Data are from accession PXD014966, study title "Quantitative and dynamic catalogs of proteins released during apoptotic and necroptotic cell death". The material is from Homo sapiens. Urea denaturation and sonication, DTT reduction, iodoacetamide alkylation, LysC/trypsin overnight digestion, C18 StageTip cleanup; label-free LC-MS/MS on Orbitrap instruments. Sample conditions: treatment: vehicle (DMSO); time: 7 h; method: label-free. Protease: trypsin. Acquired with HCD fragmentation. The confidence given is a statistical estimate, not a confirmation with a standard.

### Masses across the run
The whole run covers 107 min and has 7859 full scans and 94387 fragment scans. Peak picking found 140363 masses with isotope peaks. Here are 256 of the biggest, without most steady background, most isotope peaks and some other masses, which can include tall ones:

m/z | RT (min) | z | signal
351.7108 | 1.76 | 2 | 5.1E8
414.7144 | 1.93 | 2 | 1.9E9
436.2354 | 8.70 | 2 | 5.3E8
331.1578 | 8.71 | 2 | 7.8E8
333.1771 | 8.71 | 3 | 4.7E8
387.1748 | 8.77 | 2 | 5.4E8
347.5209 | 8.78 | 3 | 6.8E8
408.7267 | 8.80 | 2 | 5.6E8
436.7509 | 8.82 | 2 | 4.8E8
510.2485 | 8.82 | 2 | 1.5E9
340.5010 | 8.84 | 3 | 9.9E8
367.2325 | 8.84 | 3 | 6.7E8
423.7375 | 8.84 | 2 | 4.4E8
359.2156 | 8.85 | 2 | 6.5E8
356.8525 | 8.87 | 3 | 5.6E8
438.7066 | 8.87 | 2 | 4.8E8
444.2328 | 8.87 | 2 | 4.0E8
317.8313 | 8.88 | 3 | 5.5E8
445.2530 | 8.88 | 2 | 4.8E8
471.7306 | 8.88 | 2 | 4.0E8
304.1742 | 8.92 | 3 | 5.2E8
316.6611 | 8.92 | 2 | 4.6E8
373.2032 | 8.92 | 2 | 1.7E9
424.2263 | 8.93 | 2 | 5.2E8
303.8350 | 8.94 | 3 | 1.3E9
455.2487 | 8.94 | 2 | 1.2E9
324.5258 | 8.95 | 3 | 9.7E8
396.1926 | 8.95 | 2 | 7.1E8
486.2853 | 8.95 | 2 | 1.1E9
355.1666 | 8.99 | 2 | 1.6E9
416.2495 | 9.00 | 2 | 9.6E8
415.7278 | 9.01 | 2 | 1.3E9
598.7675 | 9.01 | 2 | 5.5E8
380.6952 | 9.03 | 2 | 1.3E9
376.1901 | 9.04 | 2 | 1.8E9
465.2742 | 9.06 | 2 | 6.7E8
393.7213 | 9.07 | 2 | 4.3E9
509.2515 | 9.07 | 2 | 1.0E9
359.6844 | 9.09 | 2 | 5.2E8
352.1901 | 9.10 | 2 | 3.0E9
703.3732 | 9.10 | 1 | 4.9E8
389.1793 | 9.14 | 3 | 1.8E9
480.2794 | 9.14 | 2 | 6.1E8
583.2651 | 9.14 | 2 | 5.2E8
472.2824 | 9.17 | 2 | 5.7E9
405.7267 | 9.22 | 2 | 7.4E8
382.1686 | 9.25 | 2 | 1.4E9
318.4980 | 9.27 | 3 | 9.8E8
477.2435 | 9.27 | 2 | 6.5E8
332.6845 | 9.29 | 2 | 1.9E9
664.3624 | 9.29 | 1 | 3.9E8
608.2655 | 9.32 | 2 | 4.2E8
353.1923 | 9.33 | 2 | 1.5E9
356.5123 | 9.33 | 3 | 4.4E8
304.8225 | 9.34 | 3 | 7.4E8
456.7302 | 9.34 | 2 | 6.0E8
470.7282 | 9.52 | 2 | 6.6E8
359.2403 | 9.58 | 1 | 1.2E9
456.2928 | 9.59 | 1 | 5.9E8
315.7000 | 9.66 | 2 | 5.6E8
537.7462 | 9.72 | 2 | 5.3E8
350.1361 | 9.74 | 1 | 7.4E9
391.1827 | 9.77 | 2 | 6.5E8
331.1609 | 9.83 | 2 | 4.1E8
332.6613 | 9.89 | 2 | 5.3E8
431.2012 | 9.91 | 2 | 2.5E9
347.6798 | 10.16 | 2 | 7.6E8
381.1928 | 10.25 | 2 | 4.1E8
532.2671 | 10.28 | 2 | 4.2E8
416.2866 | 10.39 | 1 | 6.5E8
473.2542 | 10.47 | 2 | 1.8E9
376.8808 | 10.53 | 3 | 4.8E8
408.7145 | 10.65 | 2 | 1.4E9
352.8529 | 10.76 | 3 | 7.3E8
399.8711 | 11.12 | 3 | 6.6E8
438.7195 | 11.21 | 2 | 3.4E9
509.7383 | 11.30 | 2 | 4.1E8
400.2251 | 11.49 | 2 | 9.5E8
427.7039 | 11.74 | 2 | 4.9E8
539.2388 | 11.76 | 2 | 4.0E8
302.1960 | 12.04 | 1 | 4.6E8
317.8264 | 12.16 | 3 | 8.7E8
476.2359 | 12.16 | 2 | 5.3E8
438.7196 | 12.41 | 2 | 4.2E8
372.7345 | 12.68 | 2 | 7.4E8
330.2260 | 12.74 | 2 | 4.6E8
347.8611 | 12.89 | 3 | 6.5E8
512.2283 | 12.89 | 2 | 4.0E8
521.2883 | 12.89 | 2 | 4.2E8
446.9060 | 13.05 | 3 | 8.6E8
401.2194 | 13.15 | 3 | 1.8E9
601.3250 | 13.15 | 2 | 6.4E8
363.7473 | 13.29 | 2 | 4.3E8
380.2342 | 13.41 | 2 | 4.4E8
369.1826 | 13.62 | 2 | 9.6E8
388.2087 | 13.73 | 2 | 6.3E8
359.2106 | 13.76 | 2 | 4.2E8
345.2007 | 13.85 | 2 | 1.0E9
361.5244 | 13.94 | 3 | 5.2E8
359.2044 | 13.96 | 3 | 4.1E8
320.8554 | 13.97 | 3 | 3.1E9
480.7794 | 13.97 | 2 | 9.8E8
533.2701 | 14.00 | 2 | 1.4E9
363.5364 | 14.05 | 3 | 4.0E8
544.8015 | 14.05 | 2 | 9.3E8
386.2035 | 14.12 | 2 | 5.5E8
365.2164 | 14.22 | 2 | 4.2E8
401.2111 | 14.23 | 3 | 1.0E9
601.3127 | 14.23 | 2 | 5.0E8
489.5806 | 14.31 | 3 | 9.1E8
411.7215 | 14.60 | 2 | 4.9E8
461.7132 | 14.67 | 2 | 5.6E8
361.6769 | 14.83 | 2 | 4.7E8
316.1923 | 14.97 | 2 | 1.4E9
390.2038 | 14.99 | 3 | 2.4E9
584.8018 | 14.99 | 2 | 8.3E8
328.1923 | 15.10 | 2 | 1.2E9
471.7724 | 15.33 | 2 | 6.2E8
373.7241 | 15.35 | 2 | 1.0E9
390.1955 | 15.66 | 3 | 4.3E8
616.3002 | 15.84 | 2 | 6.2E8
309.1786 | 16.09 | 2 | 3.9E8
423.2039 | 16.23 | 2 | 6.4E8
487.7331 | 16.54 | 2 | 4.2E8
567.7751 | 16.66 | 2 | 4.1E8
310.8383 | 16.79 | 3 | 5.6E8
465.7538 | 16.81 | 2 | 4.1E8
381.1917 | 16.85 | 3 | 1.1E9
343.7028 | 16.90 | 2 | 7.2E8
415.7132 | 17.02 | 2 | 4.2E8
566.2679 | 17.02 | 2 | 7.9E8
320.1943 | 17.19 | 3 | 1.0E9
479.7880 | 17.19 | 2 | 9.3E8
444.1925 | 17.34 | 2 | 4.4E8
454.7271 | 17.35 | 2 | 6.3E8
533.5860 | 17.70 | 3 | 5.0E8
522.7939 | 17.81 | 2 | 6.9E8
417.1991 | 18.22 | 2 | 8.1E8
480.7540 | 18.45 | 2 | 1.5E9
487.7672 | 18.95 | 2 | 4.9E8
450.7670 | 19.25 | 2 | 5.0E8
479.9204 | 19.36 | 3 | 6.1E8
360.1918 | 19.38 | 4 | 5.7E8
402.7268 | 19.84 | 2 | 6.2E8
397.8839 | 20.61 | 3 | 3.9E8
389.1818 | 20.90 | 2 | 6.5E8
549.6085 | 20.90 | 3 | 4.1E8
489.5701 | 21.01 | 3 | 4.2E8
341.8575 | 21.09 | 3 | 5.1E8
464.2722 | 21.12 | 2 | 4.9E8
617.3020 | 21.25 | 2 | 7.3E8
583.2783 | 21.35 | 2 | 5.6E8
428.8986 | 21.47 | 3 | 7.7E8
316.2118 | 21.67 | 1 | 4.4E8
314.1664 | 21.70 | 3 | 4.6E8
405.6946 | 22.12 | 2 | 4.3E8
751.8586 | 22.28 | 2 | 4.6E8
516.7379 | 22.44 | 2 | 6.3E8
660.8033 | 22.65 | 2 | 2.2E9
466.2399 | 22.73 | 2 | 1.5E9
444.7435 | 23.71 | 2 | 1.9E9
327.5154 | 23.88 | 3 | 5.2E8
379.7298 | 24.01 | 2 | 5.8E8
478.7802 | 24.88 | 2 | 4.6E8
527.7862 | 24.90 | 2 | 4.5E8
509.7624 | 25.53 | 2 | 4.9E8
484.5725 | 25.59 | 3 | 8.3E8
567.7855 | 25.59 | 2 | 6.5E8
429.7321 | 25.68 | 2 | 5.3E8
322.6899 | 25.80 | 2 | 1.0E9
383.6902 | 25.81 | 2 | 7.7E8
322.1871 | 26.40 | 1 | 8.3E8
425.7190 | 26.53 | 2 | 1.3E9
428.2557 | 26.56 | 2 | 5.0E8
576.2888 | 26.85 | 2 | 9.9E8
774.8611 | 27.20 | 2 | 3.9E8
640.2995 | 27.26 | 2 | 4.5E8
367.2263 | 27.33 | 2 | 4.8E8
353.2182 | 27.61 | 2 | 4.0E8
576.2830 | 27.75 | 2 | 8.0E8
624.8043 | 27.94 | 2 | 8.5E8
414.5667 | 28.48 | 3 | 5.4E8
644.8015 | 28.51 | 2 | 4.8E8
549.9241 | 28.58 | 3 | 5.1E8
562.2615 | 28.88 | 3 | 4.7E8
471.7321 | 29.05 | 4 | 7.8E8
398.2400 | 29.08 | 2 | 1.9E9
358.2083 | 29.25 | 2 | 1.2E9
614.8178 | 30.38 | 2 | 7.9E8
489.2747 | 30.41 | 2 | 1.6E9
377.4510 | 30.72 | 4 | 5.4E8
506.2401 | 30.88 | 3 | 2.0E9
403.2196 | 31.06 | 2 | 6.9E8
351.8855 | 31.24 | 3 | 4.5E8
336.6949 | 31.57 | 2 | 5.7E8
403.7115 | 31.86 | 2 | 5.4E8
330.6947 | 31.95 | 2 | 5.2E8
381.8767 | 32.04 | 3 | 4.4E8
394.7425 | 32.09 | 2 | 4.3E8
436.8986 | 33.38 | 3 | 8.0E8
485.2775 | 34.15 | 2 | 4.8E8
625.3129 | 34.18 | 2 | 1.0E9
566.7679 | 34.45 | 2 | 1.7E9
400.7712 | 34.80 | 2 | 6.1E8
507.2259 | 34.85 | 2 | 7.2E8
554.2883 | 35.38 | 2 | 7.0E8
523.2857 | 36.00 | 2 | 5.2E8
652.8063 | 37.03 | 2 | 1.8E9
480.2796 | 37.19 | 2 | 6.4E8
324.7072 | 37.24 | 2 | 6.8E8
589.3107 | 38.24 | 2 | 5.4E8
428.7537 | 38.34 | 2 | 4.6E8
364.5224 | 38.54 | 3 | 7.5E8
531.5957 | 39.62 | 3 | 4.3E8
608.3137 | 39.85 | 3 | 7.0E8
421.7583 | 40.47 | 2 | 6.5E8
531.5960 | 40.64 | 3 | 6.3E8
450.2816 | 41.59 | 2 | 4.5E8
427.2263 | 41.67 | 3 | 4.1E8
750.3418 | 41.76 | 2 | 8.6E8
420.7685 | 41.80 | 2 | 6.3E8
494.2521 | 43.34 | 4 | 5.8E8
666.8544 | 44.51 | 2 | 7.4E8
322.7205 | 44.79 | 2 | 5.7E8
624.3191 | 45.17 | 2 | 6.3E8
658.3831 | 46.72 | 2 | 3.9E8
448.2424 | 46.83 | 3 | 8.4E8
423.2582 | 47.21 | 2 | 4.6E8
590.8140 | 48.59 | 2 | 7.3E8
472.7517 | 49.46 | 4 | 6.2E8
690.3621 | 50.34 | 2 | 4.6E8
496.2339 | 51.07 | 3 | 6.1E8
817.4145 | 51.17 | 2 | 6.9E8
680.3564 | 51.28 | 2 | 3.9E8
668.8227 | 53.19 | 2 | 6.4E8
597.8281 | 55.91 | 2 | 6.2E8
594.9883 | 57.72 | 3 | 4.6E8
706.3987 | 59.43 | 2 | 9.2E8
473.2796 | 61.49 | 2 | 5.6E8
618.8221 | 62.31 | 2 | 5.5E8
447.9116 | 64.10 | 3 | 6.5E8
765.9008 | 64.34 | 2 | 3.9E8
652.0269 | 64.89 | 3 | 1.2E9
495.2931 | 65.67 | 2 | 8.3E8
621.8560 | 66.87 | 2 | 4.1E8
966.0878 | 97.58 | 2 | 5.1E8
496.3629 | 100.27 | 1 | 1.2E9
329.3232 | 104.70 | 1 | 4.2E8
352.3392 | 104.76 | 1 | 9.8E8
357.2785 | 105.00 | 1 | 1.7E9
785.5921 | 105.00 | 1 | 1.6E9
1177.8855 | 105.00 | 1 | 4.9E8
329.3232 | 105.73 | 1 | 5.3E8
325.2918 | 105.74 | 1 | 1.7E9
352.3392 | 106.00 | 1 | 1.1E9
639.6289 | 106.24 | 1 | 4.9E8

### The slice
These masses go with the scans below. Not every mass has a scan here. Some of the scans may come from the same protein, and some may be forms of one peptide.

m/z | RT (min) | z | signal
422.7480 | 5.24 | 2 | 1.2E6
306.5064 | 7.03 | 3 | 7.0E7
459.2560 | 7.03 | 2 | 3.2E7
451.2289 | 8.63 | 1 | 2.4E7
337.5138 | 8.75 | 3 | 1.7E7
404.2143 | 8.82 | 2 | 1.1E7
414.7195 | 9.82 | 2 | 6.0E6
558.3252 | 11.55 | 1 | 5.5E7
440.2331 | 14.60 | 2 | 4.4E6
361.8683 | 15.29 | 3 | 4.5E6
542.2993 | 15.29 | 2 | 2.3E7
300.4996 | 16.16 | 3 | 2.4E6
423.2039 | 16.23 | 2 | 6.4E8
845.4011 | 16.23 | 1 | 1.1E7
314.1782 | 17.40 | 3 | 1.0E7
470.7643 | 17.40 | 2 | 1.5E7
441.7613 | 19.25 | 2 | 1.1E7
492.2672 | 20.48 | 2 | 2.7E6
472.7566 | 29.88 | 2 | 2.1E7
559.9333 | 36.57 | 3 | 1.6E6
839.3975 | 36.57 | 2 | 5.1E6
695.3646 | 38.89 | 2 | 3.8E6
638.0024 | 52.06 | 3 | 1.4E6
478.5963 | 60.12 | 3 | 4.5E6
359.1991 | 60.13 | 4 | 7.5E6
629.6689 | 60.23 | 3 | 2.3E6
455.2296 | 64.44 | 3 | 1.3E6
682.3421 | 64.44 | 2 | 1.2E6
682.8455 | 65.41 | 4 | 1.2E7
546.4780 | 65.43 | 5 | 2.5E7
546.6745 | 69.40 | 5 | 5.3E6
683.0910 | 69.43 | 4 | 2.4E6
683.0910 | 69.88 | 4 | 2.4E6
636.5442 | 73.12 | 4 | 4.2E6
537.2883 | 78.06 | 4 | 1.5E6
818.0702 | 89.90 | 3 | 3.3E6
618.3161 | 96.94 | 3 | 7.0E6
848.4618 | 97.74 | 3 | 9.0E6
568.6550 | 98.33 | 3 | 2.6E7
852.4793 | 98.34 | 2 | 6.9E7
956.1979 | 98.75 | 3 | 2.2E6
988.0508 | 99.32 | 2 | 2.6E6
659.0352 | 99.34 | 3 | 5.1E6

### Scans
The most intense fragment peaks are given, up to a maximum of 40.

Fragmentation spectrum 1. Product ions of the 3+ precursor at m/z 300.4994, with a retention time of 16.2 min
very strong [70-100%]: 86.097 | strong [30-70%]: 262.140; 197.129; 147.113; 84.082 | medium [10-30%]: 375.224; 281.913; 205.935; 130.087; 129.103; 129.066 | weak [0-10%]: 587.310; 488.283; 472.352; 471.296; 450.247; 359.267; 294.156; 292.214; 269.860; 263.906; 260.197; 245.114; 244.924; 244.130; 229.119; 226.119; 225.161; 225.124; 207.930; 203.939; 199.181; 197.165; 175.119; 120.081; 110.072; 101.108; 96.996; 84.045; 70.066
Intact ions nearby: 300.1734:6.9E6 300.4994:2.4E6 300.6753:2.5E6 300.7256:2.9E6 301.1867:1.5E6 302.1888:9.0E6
ID: AQIHQFR, uncertain, 45%
Protein: Cullin-4B (CUL4B, Q13620), if the peptide is right
Peak assignments: Q-NH3 immonium at 84.045, L/I immonium at 86.097, H immonium at 110.072, F immonium at 120.081, y(1) at 175.119, y(4)++ at 294.156, b(4) at 450.247, y(4) at 587.310

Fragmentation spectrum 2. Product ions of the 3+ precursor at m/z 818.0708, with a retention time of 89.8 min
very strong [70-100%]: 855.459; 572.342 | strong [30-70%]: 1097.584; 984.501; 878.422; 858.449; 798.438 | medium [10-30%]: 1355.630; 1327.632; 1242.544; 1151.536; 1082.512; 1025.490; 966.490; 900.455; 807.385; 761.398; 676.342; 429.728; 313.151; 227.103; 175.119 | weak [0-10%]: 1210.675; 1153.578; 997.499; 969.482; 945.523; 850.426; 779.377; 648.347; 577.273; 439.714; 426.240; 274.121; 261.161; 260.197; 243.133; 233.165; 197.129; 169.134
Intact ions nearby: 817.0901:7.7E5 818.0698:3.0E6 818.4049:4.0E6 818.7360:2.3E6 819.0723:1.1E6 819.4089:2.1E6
ID: YRDAAVMAFGC[Carbamidomethyl]ILEGPEPSQLK, secure, 99%
Protein: Importin subunit beta-1 (KPNB1, Q14974)
Peak assignments: int. PE at 227.103, int. LE at 243.133, y(2) at 260.197, int. C[Carbamidomethyl]I at 274.121, int. PSQ at 313.151, b(8)++ at 439.714, y(5) at 572.342, b(5) at 577.273, a(6) at 648.347, b(6) at 676.342, y(7) at 798.438, b(7) at 807.385, a(8) at 850.426, y(8) at 855.459, b(8) at 878.422, y(9)-H2O at 966.490, y(9) at 984.501, a(9) at 997.499, b(9) at 1025.490, b(10) at 1082.512, y(10) at 1097.584, y(11) at 1210.675, b(11) at 1242.544, a(12) at 1327.632, b(12) at 1355.630

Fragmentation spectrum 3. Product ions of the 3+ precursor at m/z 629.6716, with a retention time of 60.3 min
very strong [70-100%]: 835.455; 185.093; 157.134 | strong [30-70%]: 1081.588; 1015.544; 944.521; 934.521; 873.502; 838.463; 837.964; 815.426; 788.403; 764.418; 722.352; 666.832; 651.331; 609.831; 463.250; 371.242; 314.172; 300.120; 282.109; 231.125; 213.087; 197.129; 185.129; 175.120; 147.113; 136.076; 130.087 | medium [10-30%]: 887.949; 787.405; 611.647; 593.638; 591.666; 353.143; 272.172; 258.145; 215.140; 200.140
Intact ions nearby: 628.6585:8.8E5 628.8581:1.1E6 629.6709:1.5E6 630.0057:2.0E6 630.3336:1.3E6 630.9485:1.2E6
ID: DPSAVAKHFVALSTNTTK, secure, 99%
Protein: Glucose-6-phosphate isomerase (GPI, P06744)
Peak assignments: y(1)-NH3 at 130.087, y(1) at 147.113, int. AL-CO at 157.134, a(2) at 185.093, int. AL at 185.129, int. AK at 200.140, b(2) at 213.087, int. SAV at 258.145, b(3)-H2O at 282.109, b(3) at 300.120, b(4)-H2O at 353.143, y(4) at 463.250, y(11)++ at 609.831, y(6) at 651.331, y(7) at 764.418, b(8)-H2O at 788.403, y(8) at 835.455, y(16)++ at 837.964, y(16)++ 13C at 838.463, y(9) at 934.521, y(10) at 1081.588

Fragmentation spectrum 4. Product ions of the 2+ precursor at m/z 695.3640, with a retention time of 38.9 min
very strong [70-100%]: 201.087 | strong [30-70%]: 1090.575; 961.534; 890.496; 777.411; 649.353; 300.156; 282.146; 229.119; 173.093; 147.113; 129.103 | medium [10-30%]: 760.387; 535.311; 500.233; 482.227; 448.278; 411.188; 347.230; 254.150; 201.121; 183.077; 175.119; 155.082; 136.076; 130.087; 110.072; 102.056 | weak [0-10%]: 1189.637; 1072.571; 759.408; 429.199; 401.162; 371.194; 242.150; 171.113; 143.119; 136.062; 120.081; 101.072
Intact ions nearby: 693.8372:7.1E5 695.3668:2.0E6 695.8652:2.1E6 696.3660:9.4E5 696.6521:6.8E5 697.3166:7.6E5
ID: EAVEAIQNSTSIK, secure, 99%
Protein: Cullin-4B (CUL4B, Q13620)
Peak assignments: Q immonium at 101.072, a(1) at 102.056, y(1)-H2O at 129.103, y(1)-NH3 at 130.087, int. AV-CO at 143.119, y(1) at 147.113, int. AV at 171.113, a(2) at 173.093, b(2)-H2O at 183.077, b(2) at 201.087, int. VE at 229.119, int. IQ at 242.150, b(3)-H2O at 282.146, b(3) at 300.156, y(3) at 347.230, int. AVEA at 371.194, b(4)-H2O at 411.188, b(4) at 429.199, y(4) at 448.278, b(5)-H2O at 482.227, b(5) at 500.233, y(5) at 535.311, y(6) at 649.353, y(7)-H2O at 759.408, y(7)-NH3 at 760.387, y(7) at 777.411, y(8) at 890.496, y(9) at 961.534, y(10)-H2O at 1072.571, y(10) at 1090.575, y(11) at 1189.637

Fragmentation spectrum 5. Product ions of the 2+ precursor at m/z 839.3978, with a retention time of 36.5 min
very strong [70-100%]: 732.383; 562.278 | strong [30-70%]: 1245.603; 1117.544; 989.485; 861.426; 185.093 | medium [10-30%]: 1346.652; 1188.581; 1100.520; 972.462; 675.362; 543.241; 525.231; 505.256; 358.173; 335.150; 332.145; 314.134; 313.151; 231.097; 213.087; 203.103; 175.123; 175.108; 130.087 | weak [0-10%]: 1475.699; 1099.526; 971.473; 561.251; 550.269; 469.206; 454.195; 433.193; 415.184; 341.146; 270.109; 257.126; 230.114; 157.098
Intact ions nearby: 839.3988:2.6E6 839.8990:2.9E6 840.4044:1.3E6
ID: TTETGAQQEGIGGLC[Carbamidomethyl]R, secure, 99%
Protein: Linker for activation of T-cells family member 2 (LAT2, Q9GZY6)
Peak assignments: a(2) at 175.108, b(2)-H2O at 185.093, b(2) at 203.103, int. TE-H2O at 213.087, int. TGA at 230.114, int. TE at 231.097, int. QQ at 257.126, b(3)-H2O at 314.134, b(3) at 332.145, y(2) at 335.150, int. TGAQ at 358.173, b(4)-H2O at 415.184, b(4) at 433.193, y(4) at 505.256, b(6)-H2O at 543.241, y(10)-H2O++ at 550.269, b(6) at 561.251, y(5) at 562.278, y(6) at 675.362, y(7) at 732.383, y(8) at 861.426, y(9)-H2O at 971.473, y(9)-NH3 at 972.462, y(9) at 989.485, y(10)-H2O at 1099.526, y(10)-NH3 at 1100.520, y(10) at 1117.544, y(11) at 1188.581, y(12) at 1245.603, y(13) at 1346.652, y(14) at 1475.699

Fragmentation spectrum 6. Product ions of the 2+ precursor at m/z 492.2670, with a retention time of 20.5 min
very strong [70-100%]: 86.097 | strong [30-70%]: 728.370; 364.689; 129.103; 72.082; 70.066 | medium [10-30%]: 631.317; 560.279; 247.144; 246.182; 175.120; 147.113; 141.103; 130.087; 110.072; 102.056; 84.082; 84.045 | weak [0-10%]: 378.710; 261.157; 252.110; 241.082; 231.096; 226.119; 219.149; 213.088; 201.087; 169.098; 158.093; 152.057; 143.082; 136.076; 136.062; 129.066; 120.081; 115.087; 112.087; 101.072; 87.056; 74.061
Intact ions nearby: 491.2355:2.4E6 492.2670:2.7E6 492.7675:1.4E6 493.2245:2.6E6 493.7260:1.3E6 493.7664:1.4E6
ID: AAIPAGEQAR, secure, 99%
Protein: Mitochondrial dynamics protein MIEF1 (MIEF1, Q9NQG6)
Peak assignments: P immonium at 70.066, E-H2O immonium at 84.045, L/I immonium at 86.097, Q immonium at 101.072, E immonium at 102.056, R-NH3 immonium at 112.087, a(2) at 115.087, int. AG at 129.066, int. PA-CO at 141.103, b(2) at 143.082, y(1)-NH3 at 158.093, int. PA at 169.098, y(1) at 175.120, int. PAG at 226.119, y(7)++ at 364.689, y(5) at 560.279, y(6) at 631.317, y(7) at 728.370

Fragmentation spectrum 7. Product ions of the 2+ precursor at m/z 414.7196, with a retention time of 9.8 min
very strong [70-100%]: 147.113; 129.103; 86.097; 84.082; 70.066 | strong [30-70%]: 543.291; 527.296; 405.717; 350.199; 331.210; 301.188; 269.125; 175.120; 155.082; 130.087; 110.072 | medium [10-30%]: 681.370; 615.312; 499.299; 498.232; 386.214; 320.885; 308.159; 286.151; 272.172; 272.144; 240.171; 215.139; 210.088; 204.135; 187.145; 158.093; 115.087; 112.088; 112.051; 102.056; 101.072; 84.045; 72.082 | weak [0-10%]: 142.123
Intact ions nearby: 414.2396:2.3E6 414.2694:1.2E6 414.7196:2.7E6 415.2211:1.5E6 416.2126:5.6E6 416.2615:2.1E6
ID: ERPDVGR, secure, 98%
Protein: Conserved oligomeric Golgi complex subunit 8 (COG8, Q96MW5)
Peak assignments: P immonium at 70.066, V immonium at 72.082, E-H2O immonium at 84.045, a(1) at 102.056, R-NH3 immonium at 112.088, y(1)-NH3 at 158.093, y(1) at 175.120, b(2)-NH3 at 269.125, b(2) at 286.151, y(3) at 331.210, y(6)++ at 350.199, prec-H2O++ at 405.717, b(4) at 498.232, y(5) at 543.291

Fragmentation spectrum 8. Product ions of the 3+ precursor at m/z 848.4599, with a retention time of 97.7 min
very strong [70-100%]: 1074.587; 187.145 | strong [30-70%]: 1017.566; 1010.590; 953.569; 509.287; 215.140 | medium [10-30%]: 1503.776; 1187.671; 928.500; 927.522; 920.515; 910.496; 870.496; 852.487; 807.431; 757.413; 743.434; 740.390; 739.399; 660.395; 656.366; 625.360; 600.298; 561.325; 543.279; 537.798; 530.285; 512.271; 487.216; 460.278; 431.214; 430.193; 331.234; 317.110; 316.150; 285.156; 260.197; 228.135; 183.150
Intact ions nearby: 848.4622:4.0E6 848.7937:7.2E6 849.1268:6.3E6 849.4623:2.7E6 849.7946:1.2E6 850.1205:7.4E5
ID: TITDVINIGIGGSDLGPLM[Oxidation]VTEALK, secure, 99%
Protein: Glucose-6-phosphate isomerase (GPI, P06744)
Peak assignments: a(2) at 187.145, b(2) at 215.140, int. IN at 228.135, y(2) at 260.197, int. NIG at 285.156, int. TDV at 316.150, int. GGSD at 317.110, y(3) at 331.234, b(4) at 431.214, y(4) at 460.278, y(9)++ at 509.287, b(5)-H2O at 512.271, b(5) at 530.285, y(10)++ at 537.798, y(5) at 561.325, b(6)-H2O at 625.360, y(6) at 660.395, b(7)-H2O at 739.399, b(7)-NH3 at 740.390, y(7)-CH4SO at 743.434, b(7) at 757.413, y(7) at 807.431, b(8)-H2O at 852.487, b(8) at 870.496, b(9)-NH3 at 910.496, y(8) at 920.515, b(9) at 927.522, y(9)-CH4SO at 953.569, y(10)-CH4SO at 1010.590, y(9) at 1017.566, y(10) at 1074.587, y(11) at 1187.671, y(15) at 1503.776

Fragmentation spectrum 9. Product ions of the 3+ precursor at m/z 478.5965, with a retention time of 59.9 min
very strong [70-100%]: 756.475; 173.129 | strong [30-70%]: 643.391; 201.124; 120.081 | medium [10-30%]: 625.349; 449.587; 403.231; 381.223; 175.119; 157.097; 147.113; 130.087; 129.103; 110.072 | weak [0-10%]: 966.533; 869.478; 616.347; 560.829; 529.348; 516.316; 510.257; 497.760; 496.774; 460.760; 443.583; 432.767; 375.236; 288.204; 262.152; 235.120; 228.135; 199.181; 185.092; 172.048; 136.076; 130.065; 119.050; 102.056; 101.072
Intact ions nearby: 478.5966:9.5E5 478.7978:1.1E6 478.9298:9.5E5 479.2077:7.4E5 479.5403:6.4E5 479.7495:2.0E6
ID: SPEDLERLLPHK, probable, 90%
Protein: Glucose-6-phosphate isomerase (GPI, P06744)
Peak assignments: E immonium at 102.056, H immonium at 110.072, y(1)-H2O at 129.103, y(1)-NH3 at 130.087, y(1) at 147.113, a(2) at 157.097, b(2) at 185.092, y(3) at 381.223, y(11)+++ at 449.587, y(9)++ at 560.829, y(10)-H2O++ at 616.347, y(10)++ at 625.349

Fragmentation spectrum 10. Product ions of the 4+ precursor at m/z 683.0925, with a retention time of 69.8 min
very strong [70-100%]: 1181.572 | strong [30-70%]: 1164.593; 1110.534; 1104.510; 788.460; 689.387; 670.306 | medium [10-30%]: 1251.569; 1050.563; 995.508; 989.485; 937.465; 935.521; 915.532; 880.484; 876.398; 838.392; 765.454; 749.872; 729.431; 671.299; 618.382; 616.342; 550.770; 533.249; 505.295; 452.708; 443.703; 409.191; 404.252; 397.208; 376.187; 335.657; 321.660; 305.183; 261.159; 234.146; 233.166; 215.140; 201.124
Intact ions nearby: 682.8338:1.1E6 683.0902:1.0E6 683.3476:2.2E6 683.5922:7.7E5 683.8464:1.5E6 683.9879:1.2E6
ID: DRFNHFSLTLNTN[Deamidated]HGHILVDYSK, uncertain, 45%; else DRFNHFSLTLN[Deamidated]TNHGHILVDYSK, uncertain, 40%
Protein: Glucose-6-phosphate isomerase (GPI, P06744), if the peptide is right
Peak assignments (first sequence): y(2) at 234.146, b(5)++ at 335.657, y(3) at 397.208, b(6)++ at 409.191, b(7)-H2O++ at 443.703, b(7)++ at 452.708, b(4) at 533.249, b(9)-H2O++ at 550.770, b(5) at 670.306, y(13)++ at 749.872

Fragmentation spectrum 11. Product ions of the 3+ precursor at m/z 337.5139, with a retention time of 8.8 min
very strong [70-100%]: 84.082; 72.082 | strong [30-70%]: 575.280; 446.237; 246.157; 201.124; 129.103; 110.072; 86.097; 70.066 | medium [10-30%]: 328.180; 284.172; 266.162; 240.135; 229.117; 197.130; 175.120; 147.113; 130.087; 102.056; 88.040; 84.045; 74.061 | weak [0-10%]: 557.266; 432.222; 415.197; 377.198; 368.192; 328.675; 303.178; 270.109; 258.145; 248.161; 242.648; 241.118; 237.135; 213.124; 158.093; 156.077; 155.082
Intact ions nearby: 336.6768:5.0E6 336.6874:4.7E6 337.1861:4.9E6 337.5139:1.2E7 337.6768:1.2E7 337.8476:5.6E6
ID: KEPGDTVHK, secure, 99%
Protein: p21-activated protein kinase-interacting protein 1 (PAK1IP1, Q9NWT1)
Peak assignments: P immonium at 70.066, V immonium at 72.082, y(1)++ at 74.061, E-H2O immonium at 84.045, K-NH3 immonium at 84.082, D immonium at 88.040, E immonium at 102.056, H immonium at 110.072, y(1)-H2O at 129.103, y(1)-NH3 at 130.087, y(1) at 147.113, b(2)-H2O at 240.135, b(2)-NH3 at 241.118, y(4)++ at 242.648, b(2) at 258.145, y(2)-H2O at 266.162, int. PGD at 270.109, y(2) at 284.172, y(6)++ at 328.675, y(7)-H2O++ at 368.192, y(7)++ at 377.198

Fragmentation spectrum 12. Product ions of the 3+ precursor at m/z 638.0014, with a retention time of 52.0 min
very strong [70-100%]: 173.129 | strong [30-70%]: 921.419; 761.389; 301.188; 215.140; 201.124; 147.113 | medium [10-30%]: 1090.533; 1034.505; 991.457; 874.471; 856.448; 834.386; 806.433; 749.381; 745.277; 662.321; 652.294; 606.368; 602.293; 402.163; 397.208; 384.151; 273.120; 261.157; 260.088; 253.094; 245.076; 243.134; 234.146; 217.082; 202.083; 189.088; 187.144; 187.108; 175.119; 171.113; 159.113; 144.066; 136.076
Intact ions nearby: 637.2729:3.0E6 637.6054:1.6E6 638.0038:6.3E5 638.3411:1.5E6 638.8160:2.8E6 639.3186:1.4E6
ID: SLTLNTNHGHILVDYSK, favoured, 70%
Protein: Glucose-6-phosphate isomerase (GPI, P06744), if the peptide is right
Peak assignments: Y immonium at 136.076, y(1) at 147.113, a(2) at 173.129, b(2) at 201.124, y(2) at 234.146, y(3) at 397.208, y(13)++ at 749.381, y(15)++ at 856.448

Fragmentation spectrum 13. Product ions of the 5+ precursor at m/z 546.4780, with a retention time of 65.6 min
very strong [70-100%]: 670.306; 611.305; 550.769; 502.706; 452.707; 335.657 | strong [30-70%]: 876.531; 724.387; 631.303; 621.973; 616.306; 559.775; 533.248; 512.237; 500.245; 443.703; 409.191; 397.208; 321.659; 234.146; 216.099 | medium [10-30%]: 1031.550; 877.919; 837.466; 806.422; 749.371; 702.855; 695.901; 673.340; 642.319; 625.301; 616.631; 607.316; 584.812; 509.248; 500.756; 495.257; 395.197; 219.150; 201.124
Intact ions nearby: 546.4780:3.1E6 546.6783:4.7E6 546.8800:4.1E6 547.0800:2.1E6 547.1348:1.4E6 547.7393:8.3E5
ID: DRFNHFSLTLNTNHGHILVDYSK, secure, 99%
Protein: Glucose-6-phosphate isomerase (GPI, P06744)
Peak assignments: int. SL at 201.124, int. NT at 216.099, y(2) at 234.146, b(5)++ at 335.657, y(3) at 397.208, b(6)++ at 409.191, b(7)-H2O++ at 443.703, b(7)++ at 452.707, b(8)-H2O++ at 500.245, b(8)++ at 509.248, y(4) at 512.237, b(4) at 533.248, b(9)-H2O++ at 550.769, b(9)++ at 559.775, y(10)++ at 584.812, b(10)-H2O++ at 607.316, y(5) at 611.305, b(10)++ at 616.306, b(16)+++ at 631.303, b(5) at 670.306, b(11)++ at 673.340, y(6) at 724.387, y(13)++ at 749.371, y(7) at 837.466, b(15)++ at 877.919, y(9) at 1031.550

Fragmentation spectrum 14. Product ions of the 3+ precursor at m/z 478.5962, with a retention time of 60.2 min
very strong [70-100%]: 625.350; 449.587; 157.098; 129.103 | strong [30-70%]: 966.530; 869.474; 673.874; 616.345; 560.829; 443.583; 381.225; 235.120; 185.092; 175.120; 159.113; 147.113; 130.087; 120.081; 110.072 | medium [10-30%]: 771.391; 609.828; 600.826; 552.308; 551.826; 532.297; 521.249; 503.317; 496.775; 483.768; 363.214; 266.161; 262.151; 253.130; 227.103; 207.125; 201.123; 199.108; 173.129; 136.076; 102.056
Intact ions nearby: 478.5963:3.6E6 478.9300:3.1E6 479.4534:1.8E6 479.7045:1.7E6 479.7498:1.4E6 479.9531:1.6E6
Same precursor as scan 9 and at about the same time. The peaks in common include that scan's b(2), y(1), y(3), y(9)++, y(10)++ and y(11)+++.
ID: SPEDLERLLPHK, secure, 99%
Protein: Glucose-6-phosphate isomerase (GPI, P06744)
Peak assignments: E immonium at 102.056, H immonium at 110.072, y(1)-H2O at 129.103, y(1)-NH3 at 130.087, y(1) at 147.113, a(2) at 157.098, b(2) at 185.092, int. PE-CO at 199.108, int. PH-CO at 207.125, int. PE at 227.103, int. PH at 235.120, y(2)-H2O at 266.161, y(3)-H2O at 363.214, y(3) at 381.225, y(11)+++ at 449.587, y(8)++ at 503.317, y(9)-H2O++ at 551.826, y(9)++ at 560.829, y(10)-H2O++ at 616.345, y(10)++ at 625.350, y(11)++ at 673.874

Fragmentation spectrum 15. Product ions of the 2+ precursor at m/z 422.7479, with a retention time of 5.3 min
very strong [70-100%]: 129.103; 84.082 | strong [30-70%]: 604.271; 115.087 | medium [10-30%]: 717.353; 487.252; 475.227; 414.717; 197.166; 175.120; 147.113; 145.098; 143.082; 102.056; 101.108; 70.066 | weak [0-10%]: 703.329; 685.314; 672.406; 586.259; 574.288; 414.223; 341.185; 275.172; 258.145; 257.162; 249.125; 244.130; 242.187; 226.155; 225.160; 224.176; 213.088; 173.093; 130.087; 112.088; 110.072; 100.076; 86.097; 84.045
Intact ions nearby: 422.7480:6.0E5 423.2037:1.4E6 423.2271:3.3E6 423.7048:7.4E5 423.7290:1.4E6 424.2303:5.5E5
ID: unassigned

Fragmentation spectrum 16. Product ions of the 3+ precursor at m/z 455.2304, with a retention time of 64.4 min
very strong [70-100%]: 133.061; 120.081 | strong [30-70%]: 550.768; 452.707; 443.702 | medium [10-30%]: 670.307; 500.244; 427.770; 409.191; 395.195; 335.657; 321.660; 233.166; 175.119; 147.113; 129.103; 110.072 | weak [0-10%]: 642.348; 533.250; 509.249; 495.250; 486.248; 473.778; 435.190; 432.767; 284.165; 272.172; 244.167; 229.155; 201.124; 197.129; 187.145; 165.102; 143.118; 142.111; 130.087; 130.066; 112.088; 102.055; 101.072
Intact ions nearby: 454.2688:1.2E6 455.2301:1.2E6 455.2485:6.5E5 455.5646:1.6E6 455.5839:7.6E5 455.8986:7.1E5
Compared with scan 13, the neutral mass is about 1364.68 Da lighter. Shared peaks include scan 13's b(4), b(5), b(5)++, b(6)++, b(7)++ and b(8)++.
ID: DRFNHFSLTLN, secure, 99%
Protein: Glucose-6-phosphate isomerase (GPI, P06744)
Peak assignments: H immonium at 110.072, R-NH3 immonium at 112.088, F immonium at 120.081, y(1) at 133.061, int. SL at 201.124, b(5)++ at 335.657, b(6)++ at 409.191, b(7)-H2O++ at 443.702, b(7)++ at 452.707, b(8)-H2O++ at 500.244, b(8)++ at 509.249, b(4) at 533.250, b(9)-H2O++ at 550.768, b(5) at 670.307

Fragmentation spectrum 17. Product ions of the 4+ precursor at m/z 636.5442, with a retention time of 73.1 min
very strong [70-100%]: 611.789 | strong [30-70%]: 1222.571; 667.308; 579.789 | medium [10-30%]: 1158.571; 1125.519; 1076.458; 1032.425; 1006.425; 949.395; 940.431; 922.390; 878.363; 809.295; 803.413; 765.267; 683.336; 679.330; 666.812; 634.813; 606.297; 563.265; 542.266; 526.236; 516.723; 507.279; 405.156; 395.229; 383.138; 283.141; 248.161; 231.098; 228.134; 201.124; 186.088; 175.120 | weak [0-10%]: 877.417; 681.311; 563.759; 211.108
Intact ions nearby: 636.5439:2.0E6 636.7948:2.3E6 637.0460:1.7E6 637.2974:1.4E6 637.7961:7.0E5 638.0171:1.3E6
ID: LNATNIELATVQPGQNFHM[Oxidation]FTK with an iron(III) ion in place of three protons (+52.911 Da); the site is not settled, uncertain, 40%
Protein: Proteasome subunit alpha type-5 (PSMA5, P28066), if the peptide is right
Peak assignments: int. NA at 186.088, int. TV at 201.124, b(2)-NH3 at 211.108, b(2) at 228.134, y(2) at 248.161, int. QPG at 283.141, y(3) at 395.229, y(8)-NH3++ at 526.236, y(4) at 542.266, y(9)++ at 563.265, y(10)-CH4SO++ at 579.789, y(10)++ at 611.789, y(11)-H2O++ at 666.812, y(11)-NH3++ at 667.308, y(5) at 679.330, int. PGQNFH at 681.311, b(7) at 809.295, b(8) at 922.390, y(7) at 940.431, b(10)-H2O at 1076.458, y(9) at 1125.519, y(10)-CH4SO at 1158.571, y(10) at 1222.571

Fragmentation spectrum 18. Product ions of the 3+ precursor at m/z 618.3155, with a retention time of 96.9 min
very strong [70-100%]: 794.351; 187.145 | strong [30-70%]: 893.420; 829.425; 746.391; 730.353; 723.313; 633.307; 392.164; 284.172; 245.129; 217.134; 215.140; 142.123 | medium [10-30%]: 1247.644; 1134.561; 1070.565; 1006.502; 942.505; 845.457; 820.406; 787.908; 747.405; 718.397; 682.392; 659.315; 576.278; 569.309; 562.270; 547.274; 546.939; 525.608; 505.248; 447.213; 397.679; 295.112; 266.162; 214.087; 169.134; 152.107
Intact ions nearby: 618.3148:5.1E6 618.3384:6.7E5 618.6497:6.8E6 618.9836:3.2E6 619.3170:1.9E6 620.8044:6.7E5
ID: LTPFM[Oxidation]LGALVAM[Oxidation]YEHK, secure, 99%
Protein: Glucose-6-phosphate isomerase (GPI, P06744)
Peak assignments: a(2) at 187.145, b(2) at 215.140, int. PF-CO at 217.134, int. PF at 245.129, y(2)-H2O at 266.162, y(2) at 284.172, int. FM[Oxidation] at 295.112, int. PFM[Oxidation] at 392.164, y(6)++ at 397.679, y(7)++ at 447.213, int. PFM[Oxidation]L at 505.248, y(14)+++ at 546.939, y(14)+++ 13C at 547.274, int. PFM[Oxidation]LG at 562.270, y(4) at 576.278, int. PFM[Oxidation]LGA at 633.307, y(5)-CH4SO at 659.315, y(5) at 723.313, y(6)-CH4SO at 730.353, y(6) at 794.351, b(8)-H2O at 829.425, y(7) at 893.420, b(9)-H2O at 942.505, y(8) at 1006.502, y(10)-CH4SO at 1070.565, y(10) at 1134.561, y(11) at 1247.644

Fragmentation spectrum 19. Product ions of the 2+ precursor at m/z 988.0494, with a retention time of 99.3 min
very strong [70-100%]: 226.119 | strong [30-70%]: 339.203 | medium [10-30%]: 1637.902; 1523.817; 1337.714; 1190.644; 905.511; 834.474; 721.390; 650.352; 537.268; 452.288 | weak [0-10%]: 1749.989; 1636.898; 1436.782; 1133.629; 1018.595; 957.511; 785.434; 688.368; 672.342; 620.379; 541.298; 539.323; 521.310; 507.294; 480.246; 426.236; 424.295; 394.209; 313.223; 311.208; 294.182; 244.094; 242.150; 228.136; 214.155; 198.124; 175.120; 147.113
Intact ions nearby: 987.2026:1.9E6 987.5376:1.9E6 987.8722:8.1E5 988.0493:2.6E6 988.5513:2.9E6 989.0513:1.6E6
ID: PQILSVFGDIALAIGGEFK, secure, 99%
Protein: Importin subunit beta-1 (KPNB1, Q14974)
Peak assignments: y(1) at 147.113, a(2) at 198.124, int. QI-CO at 214.155, b(2) at 226.119, int. IGG at 228.136, int. QI at 242.150, int. GGE at 244.094, y(2) at 294.182, a(3) at 311.208, b(3) at 339.203, a(4) at 424.295, b(4) at 452.288, y(4) at 480.246, b(5)-H2O at 521.310, y(5) at 537.268, b(5) at 539.323, b(6)-H2O at 620.379, y(6) at 650.352, y(7) at 721.390, y(8) at 834.474, y(9) at 905.511, b(9) at 957.511, y(10) at 1018.595, y(11) at 1133.629, y(12) at 1190.644, y(13) at 1337.714, y(14) at 1436.782, y(15) at 1523.817, y(16) at 1636.898, y(16) 13C at 1637.902, y(17) at 1749.989

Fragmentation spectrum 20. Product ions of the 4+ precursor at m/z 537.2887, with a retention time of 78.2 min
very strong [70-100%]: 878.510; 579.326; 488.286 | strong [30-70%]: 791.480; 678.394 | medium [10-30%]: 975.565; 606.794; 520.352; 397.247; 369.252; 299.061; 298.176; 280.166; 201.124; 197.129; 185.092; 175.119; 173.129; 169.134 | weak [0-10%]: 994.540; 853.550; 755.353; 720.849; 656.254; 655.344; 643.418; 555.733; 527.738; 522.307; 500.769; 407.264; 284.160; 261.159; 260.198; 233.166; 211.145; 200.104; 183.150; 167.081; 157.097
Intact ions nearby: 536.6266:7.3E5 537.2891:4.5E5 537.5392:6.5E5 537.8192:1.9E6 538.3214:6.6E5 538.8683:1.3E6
ID: AQIHQFREDSLDSVLFLK, probable, 90%
Protein: Cullin-4B (CUL4B, Q13620)
Peak assignments: b(2) at 200.104, y(2) at 260.198, y(3) at 407.264, y(4) at 520.352, b(10)++ at 606.794, b(12)++ at 720.849
Looks chimeric with: VPSLVGSFIR (2+, m/z 537.82): y(1) at 175.119, b(2) at 197.129, b(3) at 284.160, b(4) at 397.247, y(4) at 522.307, y(5) at 579.326, y(6) at 678.394, y(7) at 791.480, y(8) at 878.510, y(9) at 975.565

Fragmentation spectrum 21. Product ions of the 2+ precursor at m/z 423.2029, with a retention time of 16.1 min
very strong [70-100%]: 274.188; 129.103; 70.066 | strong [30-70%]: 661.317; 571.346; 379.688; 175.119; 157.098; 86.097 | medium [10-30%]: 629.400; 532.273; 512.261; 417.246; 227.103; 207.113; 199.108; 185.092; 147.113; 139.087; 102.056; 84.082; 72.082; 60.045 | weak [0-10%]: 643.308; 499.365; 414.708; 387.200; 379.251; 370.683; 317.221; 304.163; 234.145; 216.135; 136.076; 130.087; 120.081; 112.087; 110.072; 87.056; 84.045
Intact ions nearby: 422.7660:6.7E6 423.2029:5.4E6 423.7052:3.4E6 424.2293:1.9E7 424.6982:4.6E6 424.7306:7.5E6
ID: SPEDLER, secure, 99%
Protein: Glucose-6-phosphate isomerase (GPI, P06744) (or a close relative)
Peak assignments: a(1) at 60.045, P immonium at 70.066, E-H2O immonium at 84.045, L/I immonium at 86.097, E immonium at 102.056, R-NH3 immonium at 112.087, a(2) at 157.098, y(1) at 175.119, b(2) at 185.092, int. PE-CO at 199.108, int. PE at 227.103, y(2) at 304.163, y(6)-H2O++ at 370.683, y(6)++ at 379.688, y(3) at 417.246, y(4) at 532.273, y(5)-H2O at 643.308, y(5) at 661.317

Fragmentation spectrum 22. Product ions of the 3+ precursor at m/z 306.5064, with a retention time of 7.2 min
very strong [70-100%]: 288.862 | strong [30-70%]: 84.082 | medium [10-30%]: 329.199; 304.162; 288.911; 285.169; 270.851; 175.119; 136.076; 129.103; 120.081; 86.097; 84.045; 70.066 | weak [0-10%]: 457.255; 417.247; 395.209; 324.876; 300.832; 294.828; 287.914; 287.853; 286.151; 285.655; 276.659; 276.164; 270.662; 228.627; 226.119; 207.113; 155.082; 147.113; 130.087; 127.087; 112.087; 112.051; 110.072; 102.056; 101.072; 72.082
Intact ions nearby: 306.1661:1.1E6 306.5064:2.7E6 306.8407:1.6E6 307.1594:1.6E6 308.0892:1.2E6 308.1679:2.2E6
ID: KKDELER, secure, 99%
Protein: Small ribosomal subunit protein uS7 (RPS5, P46782)
Peak assignments: E-H2O immonium at 84.045, K-NH3 immonium at 84.082, L/I immonium at 86.097, E immonium at 102.056, R-NH3 immonium at 112.087, b(2)++ at 129.103, y(1) at 175.119, y(2)-H2O at 286.151, prec-NH3+++ at 300.832, y(2) at 304.162, y(6)++ at 395.209, y(3) at 417.247

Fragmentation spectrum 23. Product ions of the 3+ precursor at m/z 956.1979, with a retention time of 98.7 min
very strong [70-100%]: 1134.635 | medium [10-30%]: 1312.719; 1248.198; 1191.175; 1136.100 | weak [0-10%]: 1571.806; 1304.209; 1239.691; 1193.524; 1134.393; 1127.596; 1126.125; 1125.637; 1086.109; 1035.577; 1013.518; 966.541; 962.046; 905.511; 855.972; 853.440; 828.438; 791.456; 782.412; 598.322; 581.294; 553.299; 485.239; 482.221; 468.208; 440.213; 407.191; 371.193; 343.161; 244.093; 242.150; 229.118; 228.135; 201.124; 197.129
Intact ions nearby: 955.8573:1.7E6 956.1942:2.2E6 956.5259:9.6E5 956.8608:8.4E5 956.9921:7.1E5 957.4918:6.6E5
ID: AAVENLPTFLVELSRVLANPGNSQVAR at M+1, probable, 90%
Protein: Importin subunit beta-1 (KPNB1, Q14974)
Peak assignments: int. LS at 201.124, int. NL at 228.135, int. VE at 229.118, b(3) at 242.150, int. EN at 244.093, int. VEN at 343.161, b(4) at 371.193, b(5)-NH3 at 468.208, b(5) at 485.239, b(6)-NH3 at 581.294, b(6) at 598.322, y(15)++ at 791.456, y(8) at 828.438, y(16)++ at 855.972, y(17)++ at 905.511, y(18)++ at 962.046, y(10) at 1013.518, y(19)++ at 1035.577, y(20)++ at 1086.109, y(21)-H2O++ at 1125.637, y(21)-NH3++ at 1126.125, y(21)++ at 1134.635, y(22)++ at 1191.175, y(23)-NH3++ at 1239.691, y(23)++ at 1248.198, y(24)-NH3++ at 1304.209, y(24)++ at 1312.719

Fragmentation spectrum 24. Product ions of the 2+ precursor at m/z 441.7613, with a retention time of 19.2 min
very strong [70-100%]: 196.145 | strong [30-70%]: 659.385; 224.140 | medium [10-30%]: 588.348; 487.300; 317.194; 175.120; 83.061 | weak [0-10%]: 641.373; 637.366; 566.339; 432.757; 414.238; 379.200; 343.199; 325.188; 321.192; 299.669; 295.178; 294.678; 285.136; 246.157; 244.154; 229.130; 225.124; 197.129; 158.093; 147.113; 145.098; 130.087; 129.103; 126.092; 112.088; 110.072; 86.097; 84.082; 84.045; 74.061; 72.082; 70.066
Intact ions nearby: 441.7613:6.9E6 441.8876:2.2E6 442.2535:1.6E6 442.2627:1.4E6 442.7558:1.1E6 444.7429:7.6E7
ID: LQLNPAAR, favoured, 75%
Protein: E3 ubiquitin-protein ligase TTC3 (TTC3, P53804), if the peptide is right
Peak assignments: P immonium at 70.066, Q-NH3 immonium at 84.045, L/I immonium at 86.097, R-NH3 immonium at 112.088, y(1)-NH3 at 158.093, y(1) at 175.120, b(2)-H2O at 224.140, b(2)-NH3 at 225.124, y(2)-NH3 at 229.130, y(2) at 246.157, y(3) at 317.194, y(6)++ at 321.192, int. LNP at 325.188, prec-H2O++ at 432.757, b(5) at 566.339, b(6) at 637.366, y(6) at 641.373

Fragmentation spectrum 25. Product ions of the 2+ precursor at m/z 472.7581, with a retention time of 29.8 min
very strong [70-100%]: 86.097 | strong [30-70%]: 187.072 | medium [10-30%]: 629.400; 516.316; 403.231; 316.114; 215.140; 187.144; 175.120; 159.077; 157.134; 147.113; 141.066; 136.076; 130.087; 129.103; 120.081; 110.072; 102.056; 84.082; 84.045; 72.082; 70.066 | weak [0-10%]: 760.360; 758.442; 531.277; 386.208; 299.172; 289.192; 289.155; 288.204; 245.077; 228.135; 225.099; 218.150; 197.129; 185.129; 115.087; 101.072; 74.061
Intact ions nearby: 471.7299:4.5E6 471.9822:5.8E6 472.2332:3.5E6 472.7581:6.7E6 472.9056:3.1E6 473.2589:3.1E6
ID: ADELINAAK, secure, 99%
Protein: Small ribosomal subunit protein uS7 (RPS5, P46782)
Peak assignments: E-H2O immonium at 84.045, K-NH3 immonium at 84.082, L/I immonium at 86.097, E immonium at 102.056, y(1)-H2O at 129.103, y(1)-NH3 at 130.087, y(1) at 147.113, a(2) at 159.077, b(2) at 187.072, y(2) at 218.150, int. IN at 228.135, int. DE at 245.077, int. INA at 299.172, b(3) at 316.114, y(4)-NH3 at 386.208, y(4) at 403.231, y(5) at 516.316, y(6) at 629.400, y(7) at 758.442

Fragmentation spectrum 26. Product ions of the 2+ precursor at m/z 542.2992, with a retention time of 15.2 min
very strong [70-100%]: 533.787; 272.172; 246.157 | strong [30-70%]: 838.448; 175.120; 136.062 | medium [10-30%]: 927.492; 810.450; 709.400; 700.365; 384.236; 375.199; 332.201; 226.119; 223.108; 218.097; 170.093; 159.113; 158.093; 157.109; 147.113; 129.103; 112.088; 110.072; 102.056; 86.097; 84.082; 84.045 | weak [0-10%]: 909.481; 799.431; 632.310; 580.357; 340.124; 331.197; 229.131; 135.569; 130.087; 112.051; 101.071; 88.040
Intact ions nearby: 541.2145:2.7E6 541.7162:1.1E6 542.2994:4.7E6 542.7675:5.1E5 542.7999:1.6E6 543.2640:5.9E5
ID: RQVPVEEAR, secure, 99%
Protein: Ras-related protein Ral-B (RALB, P11234)
Peak assignments: E-H2O immonium at 84.045, Q immonium at 101.071, E immonium at 102.056, R-NH3 immonium at 112.088, y(1)-H2O at 157.109, y(1)-NH3 at 158.093, y(1) at 175.120, y(2)-NH3 at 229.131, y(2) at 246.157, y(3) at 375.199, b(3) at 384.236, prec-NH3++ at 533.787, b(5) at 580.357, y(6) at 700.365, b(6) at 709.400, y(7) at 799.431, a(7) at 810.450, b(7) at 838.448, b(8) at 909.481, y(8) at 927.492

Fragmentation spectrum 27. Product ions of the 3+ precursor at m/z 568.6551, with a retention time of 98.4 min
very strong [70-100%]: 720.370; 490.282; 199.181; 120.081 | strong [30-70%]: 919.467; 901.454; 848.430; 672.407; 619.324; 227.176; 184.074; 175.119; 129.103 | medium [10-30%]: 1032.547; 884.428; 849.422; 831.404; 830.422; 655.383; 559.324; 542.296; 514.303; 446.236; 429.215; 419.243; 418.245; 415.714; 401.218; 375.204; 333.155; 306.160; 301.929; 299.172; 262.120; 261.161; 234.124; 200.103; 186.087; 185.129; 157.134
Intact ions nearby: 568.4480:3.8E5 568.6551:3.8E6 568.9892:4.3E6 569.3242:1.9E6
ID: ILLANFLAQTEALMR, secure, 99%
Protein: Glucose-6-phosphate isomerase (GPI, P06744)
Peak assignments: F immonium at 120.081, int. LA-CO at 157.134, y(1) at 175.119, int. LA at 185.129, int. AN at 186.087, a(2) at 199.181, int. AQ at 200.103, b(2) at 227.176, int. NF-CO at 234.124, int. FL at 261.161, int. NF at 262.120, int. LAN at 299.172, y(2) at 306.160, int. ANF at 333.155, int. NFL at 375.204, y(7)-H2O++ at 415.714, y(3) at 419.243, int. LANF at 446.236, y(4) at 490.282, y(5) at 619.324, b(6)-NH3 at 655.383, b(6) at 672.407, y(6) at 720.370, y(7)-H2O at 830.422, y(7)-NH3 at 831.404, y(7) at 848.430, y(8)-H2O at 901.454, y(8) at 919.467, y(9) at 1032.547

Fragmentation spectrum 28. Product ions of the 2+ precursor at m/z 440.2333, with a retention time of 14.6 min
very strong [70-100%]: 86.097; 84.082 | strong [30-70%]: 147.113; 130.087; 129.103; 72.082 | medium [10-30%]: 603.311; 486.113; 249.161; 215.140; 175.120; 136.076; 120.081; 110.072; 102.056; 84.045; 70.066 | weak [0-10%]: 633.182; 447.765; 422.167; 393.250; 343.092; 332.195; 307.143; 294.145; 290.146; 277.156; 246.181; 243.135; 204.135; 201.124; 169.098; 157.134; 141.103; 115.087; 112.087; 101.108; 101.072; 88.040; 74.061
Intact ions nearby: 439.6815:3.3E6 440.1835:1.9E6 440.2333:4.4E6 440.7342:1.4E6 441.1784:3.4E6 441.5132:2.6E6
ID: LYAAEGQK, outside chance, 25%
Protein: Cullin-4B (CUL4B, Q13620), if the peptide is right
Peak assignments: E-H2O immonium at 84.045, K-NH3 immonium at 84.082, L/I immonium at 86.097, Q immonium at 101.072, K immonium at 101.108, E immonium at 102.056, y(1)-H2O at 129.103, y(1)-NH3 at 130.087, Y immonium at 136.076, y(1) at 147.113, a(2) at 249.161, b(2) at 277.156, y(3) at 332.195, y(6) at 603.311

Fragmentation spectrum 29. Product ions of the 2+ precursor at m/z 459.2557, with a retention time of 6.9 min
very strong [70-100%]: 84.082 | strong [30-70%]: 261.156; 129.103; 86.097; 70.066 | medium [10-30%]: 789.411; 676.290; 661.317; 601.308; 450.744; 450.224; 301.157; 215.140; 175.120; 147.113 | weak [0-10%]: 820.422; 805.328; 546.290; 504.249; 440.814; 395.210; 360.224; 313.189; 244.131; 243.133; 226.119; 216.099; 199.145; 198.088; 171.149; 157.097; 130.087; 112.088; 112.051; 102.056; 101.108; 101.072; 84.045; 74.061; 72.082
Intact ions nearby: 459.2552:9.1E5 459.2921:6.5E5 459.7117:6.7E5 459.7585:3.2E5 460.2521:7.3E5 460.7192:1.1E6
ID: KKDELER, secure, 98%
Protein: Small ribosomal subunit protein uS7 (RPS5, P46782)
Peak assignments: E-H2O immonium at 84.045, K-NH3 immonium at 84.082, L/I immonium at 86.097, a(1) at 101.108, E immonium at 102.056, R-NH3 immonium at 112.088, y(1) at 175.120, y(6)++ at 395.210, prec-NH3++ at 450.744, y(4) at 546.290, y(5) at 661.317, y(6) at 789.411

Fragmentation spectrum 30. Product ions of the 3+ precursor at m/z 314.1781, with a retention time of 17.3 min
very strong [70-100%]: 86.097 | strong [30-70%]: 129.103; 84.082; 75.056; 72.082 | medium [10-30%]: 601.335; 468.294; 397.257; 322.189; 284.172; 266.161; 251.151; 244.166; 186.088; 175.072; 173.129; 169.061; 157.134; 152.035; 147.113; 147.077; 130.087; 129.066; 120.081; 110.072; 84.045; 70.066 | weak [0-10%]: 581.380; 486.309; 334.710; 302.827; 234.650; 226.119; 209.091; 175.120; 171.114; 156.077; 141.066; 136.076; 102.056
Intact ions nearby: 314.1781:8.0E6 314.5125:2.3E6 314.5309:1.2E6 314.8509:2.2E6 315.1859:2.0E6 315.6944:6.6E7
ID: GQSSLALHK, secure, 99%
Protein: Ras-related protein Ral-B (RALB, P11234)
Peak assignments: Q-NH3 immonium at 84.045, K-NH3 immonium at 84.082, L/I immonium at 86.097, H immonium at 110.072, y(1)-H2O at 129.103, y(1)-NH3 at 130.087, y(1) at 147.113, b(2)-NH3 at 169.061, b(2) at 186.088, y(4)++ at 234.650, y(2)-H2O at 266.161, y(2) at 284.172, int. ALH at 322.189, y(6)++ at 334.710, y(3) at 397.257, y(4) at 468.294, y(5) at 581.380

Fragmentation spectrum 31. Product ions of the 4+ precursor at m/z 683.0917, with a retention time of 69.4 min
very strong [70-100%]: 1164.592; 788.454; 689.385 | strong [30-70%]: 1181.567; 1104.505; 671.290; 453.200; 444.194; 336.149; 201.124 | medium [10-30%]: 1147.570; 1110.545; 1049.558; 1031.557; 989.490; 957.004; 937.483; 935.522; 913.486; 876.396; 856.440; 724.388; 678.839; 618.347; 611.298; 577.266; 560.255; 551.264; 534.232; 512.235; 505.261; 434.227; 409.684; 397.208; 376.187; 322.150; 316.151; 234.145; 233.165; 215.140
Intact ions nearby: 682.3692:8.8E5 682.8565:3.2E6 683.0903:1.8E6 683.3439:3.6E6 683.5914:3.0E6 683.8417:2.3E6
Against scan 13, the neutral mass is about 0.98 Da heavier. The peaks in common include that scan's y(2), y(3), y(4), y(5), y(6) and y(9). Moved by the same mass, divided by the ion's charge: scan 13's b(4) to 534.232, b(5) to 671.290, b(5)++ to 336.149, b(6)++ to 409.684, b(7)++ to 453.200.
ID: DRFN[Deamidated]HFSLTLNTNHGHILVDYSK, probable, 95%
Protein: Glucose-6-phosphate isomerase (GPI, P06744)
Peak assignments: y(2) at 234.145, b(5)++ at 336.149, y(3) at 397.208, b(6)++ at 409.684, b(7)-H2O++ at 444.194, b(7)++ at 453.200, y(4) at 512.235, b(4) at 534.232, b(9)-H2O++ at 551.264, y(5) at 611.298, b(5) at 671.290, prec-NH3++++ at 678.839, y(6) at 724.388, y(15)++ at 856.440, y(9) at 1031.557, y(20)-NH3++ at 1147.570

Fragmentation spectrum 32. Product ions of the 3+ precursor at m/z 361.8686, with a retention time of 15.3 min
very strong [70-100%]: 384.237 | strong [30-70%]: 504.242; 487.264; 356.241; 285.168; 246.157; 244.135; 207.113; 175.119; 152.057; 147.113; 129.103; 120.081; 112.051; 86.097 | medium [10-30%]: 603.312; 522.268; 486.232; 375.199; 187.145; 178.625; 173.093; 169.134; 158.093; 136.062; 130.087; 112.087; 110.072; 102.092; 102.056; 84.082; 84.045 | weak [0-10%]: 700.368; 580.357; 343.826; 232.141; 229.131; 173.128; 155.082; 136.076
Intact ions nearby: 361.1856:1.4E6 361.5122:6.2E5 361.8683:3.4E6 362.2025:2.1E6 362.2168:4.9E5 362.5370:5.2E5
Same neutral mass as scan 26, at another charge and at about the same time. Shared peaks include scan 26's b(3), b(5), y(1), y(2), y(3) and y(6).
ID: RQVPVEEAR, secure, 99%
Protein: Ras-related protein Ral-B (RALB, P11234)
Peak assignments: E-H2O immonium at 84.045, E immonium at 102.056, R-NH3 immonium at 112.087, y(1)-NH3 at 158.093, y(1) at 175.119, y(2)-NH3 at 229.131, b(4)-H2O++ at 232.141, y(2) at 246.157, b(2) at 285.168, a(3) at 356.241, y(3) at 375.199, b(3) at 384.237, y(4)-H2O at 486.232, y(4) at 504.242, b(5) at 580.357, y(5) at 603.312, y(6) at 700.368

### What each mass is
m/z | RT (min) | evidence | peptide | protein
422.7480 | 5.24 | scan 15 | unknown | -
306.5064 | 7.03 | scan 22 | KKDELER | RPS5
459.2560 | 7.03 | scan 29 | KKDELER | RPS5
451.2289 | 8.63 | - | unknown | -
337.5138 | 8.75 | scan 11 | KEPGDTVHK | PAK1IP1
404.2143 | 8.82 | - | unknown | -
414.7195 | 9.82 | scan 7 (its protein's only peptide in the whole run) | ERPDVGR | COG8 (rests on one peptide)
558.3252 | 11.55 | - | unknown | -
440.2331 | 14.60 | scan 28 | LYAAEGQK (only a guess) | CUL4B, if the peptide is right
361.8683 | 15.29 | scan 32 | RQVPVEEAR | RALB
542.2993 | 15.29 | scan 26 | RQVPVEEAR | RALB
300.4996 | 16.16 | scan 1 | AQIHQFR (only a guess) | CUL4B, if the peptide is right
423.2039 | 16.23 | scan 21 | SPEDLER | GPI (or a close relative)
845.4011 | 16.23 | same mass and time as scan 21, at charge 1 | SPEDLER | GPI (or a close relative)
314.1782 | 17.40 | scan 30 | GQSSLALHK | RALB
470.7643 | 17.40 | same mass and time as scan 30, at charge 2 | GQSSLALHK | RALB
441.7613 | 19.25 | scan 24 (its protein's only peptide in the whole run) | LQLNPAAR (uncertain) | TTC3, if the peptide is right (rests on one peptide)
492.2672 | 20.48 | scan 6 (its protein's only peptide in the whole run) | AAIPAGEQAR | MIEF1 (rests on one peptide)
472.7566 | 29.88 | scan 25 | ADELINAAK | RPS5
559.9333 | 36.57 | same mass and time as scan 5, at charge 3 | TTETGAQQEGIGGLC[Carbamidomethyl]R | LAT2
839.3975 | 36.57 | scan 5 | TTETGAQQEGIGGLC[Carbamidomethyl]R | LAT2
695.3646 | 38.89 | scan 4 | EAVEAIQNSTSIK | CUL4B
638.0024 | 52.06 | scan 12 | SLTLNTNHGHILVDYSK (uncertain) | GPI, if the peptide is right
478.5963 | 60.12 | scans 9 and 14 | SPEDLERLLPHK | GPI
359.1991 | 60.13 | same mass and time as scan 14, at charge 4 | SPEDLERLLPHK | GPI
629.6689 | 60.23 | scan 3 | DPSAVAKHFVALSTNTTK | GPI
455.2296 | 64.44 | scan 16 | DRFNHFSLTLN | GPI
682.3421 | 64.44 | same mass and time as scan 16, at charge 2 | DRFNHFSLTLN | GPI
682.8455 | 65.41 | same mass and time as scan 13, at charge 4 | DRFNHFSLTLNTNHGHILVDYSK | GPI
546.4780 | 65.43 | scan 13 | DRFNHFSLTLNTNHGHILVDYSK | GPI
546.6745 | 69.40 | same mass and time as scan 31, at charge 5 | DRFN[Deamidated]HFSLTLNTNHGHILVDYSK | GPI
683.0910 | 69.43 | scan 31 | DRFN[Deamidated]HFSLTLNTNHGHILVDYSK | GPI
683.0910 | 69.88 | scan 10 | DRFNHFSLTLNTN[Deamidated]HGHILVDYSK (only a guess) | GPI, if the peptide is right
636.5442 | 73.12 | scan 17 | LNATNIELATVQPGQNFHM[Oxidation]FTK and an iron(III) ion in place of three protons (+52.911 Da), position not fixed by the fragments (only a guess) | PSMA5, if the peptide is right
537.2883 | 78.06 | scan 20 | AQIHQFREDSLDSVLFLK | CUL4B
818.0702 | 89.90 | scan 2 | YRDAAVMAFGC[Carbamidomethyl]ILEGPEPSQLK | KPNB1
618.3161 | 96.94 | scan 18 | LTPFM[Oxidation]LGALVAM[Oxidation]YEHK | GPI
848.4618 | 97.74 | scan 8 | TITDVINIGIGGSDLGPLM[Oxidation]VTEALK | GPI
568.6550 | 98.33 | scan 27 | ILLANFLAQTEALMR | GPI
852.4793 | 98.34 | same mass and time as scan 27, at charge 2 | ILLANFLAQTEALMR | GPI
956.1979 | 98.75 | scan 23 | AAVENLPTFLVELSRVLANPGNSQVAR at M+1 | KPNB1
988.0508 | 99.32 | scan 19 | PQILSVFGDIALAIGGEFK | KPNB1
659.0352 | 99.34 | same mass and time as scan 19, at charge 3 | PQILSVFGDIALAIGGEFK | KPNB1

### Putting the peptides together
- Scans 2, 19 and 23: 3 peptides of Importin subunit beta-1 (KPNB1, Q14974). These scans cover residues 28-54, 382-403 and 711-729 of its 876 residues.
- Scans 3, 8, 9, 13, 14, 16, 18, 21, 27 and 31: 8 peptides of Glucose-6-phosphate isomerase (GPI, P06744). These scans cover residues 35-57, 148-172, 235-252, 424-438, 455-466 and 482-497 of its 558 residues. 1 of the peptides could also come from a close relative. Scans 10 and 12 may belong here too.
- Scans 4 and 20: 2 peptides of Cullin-4B (CUL4B, Q13620). These scans cover residues 222-234 and 270-287 of its 913 residues. Scans 1 and 28 may belong here too.
- Scans 22, 25 and 29: 2 peptides of Small ribosomal subunit protein uS7 (RPS5, P46782). These scans cover residues 174-182 and 192-198 of its 204 residues.
- Scans 26, 30 and 32: 2 peptides of Ras-related protein Ral-B (RALB, P11234). These scans cover residues 8-16 and 136-144 of its 206 residues.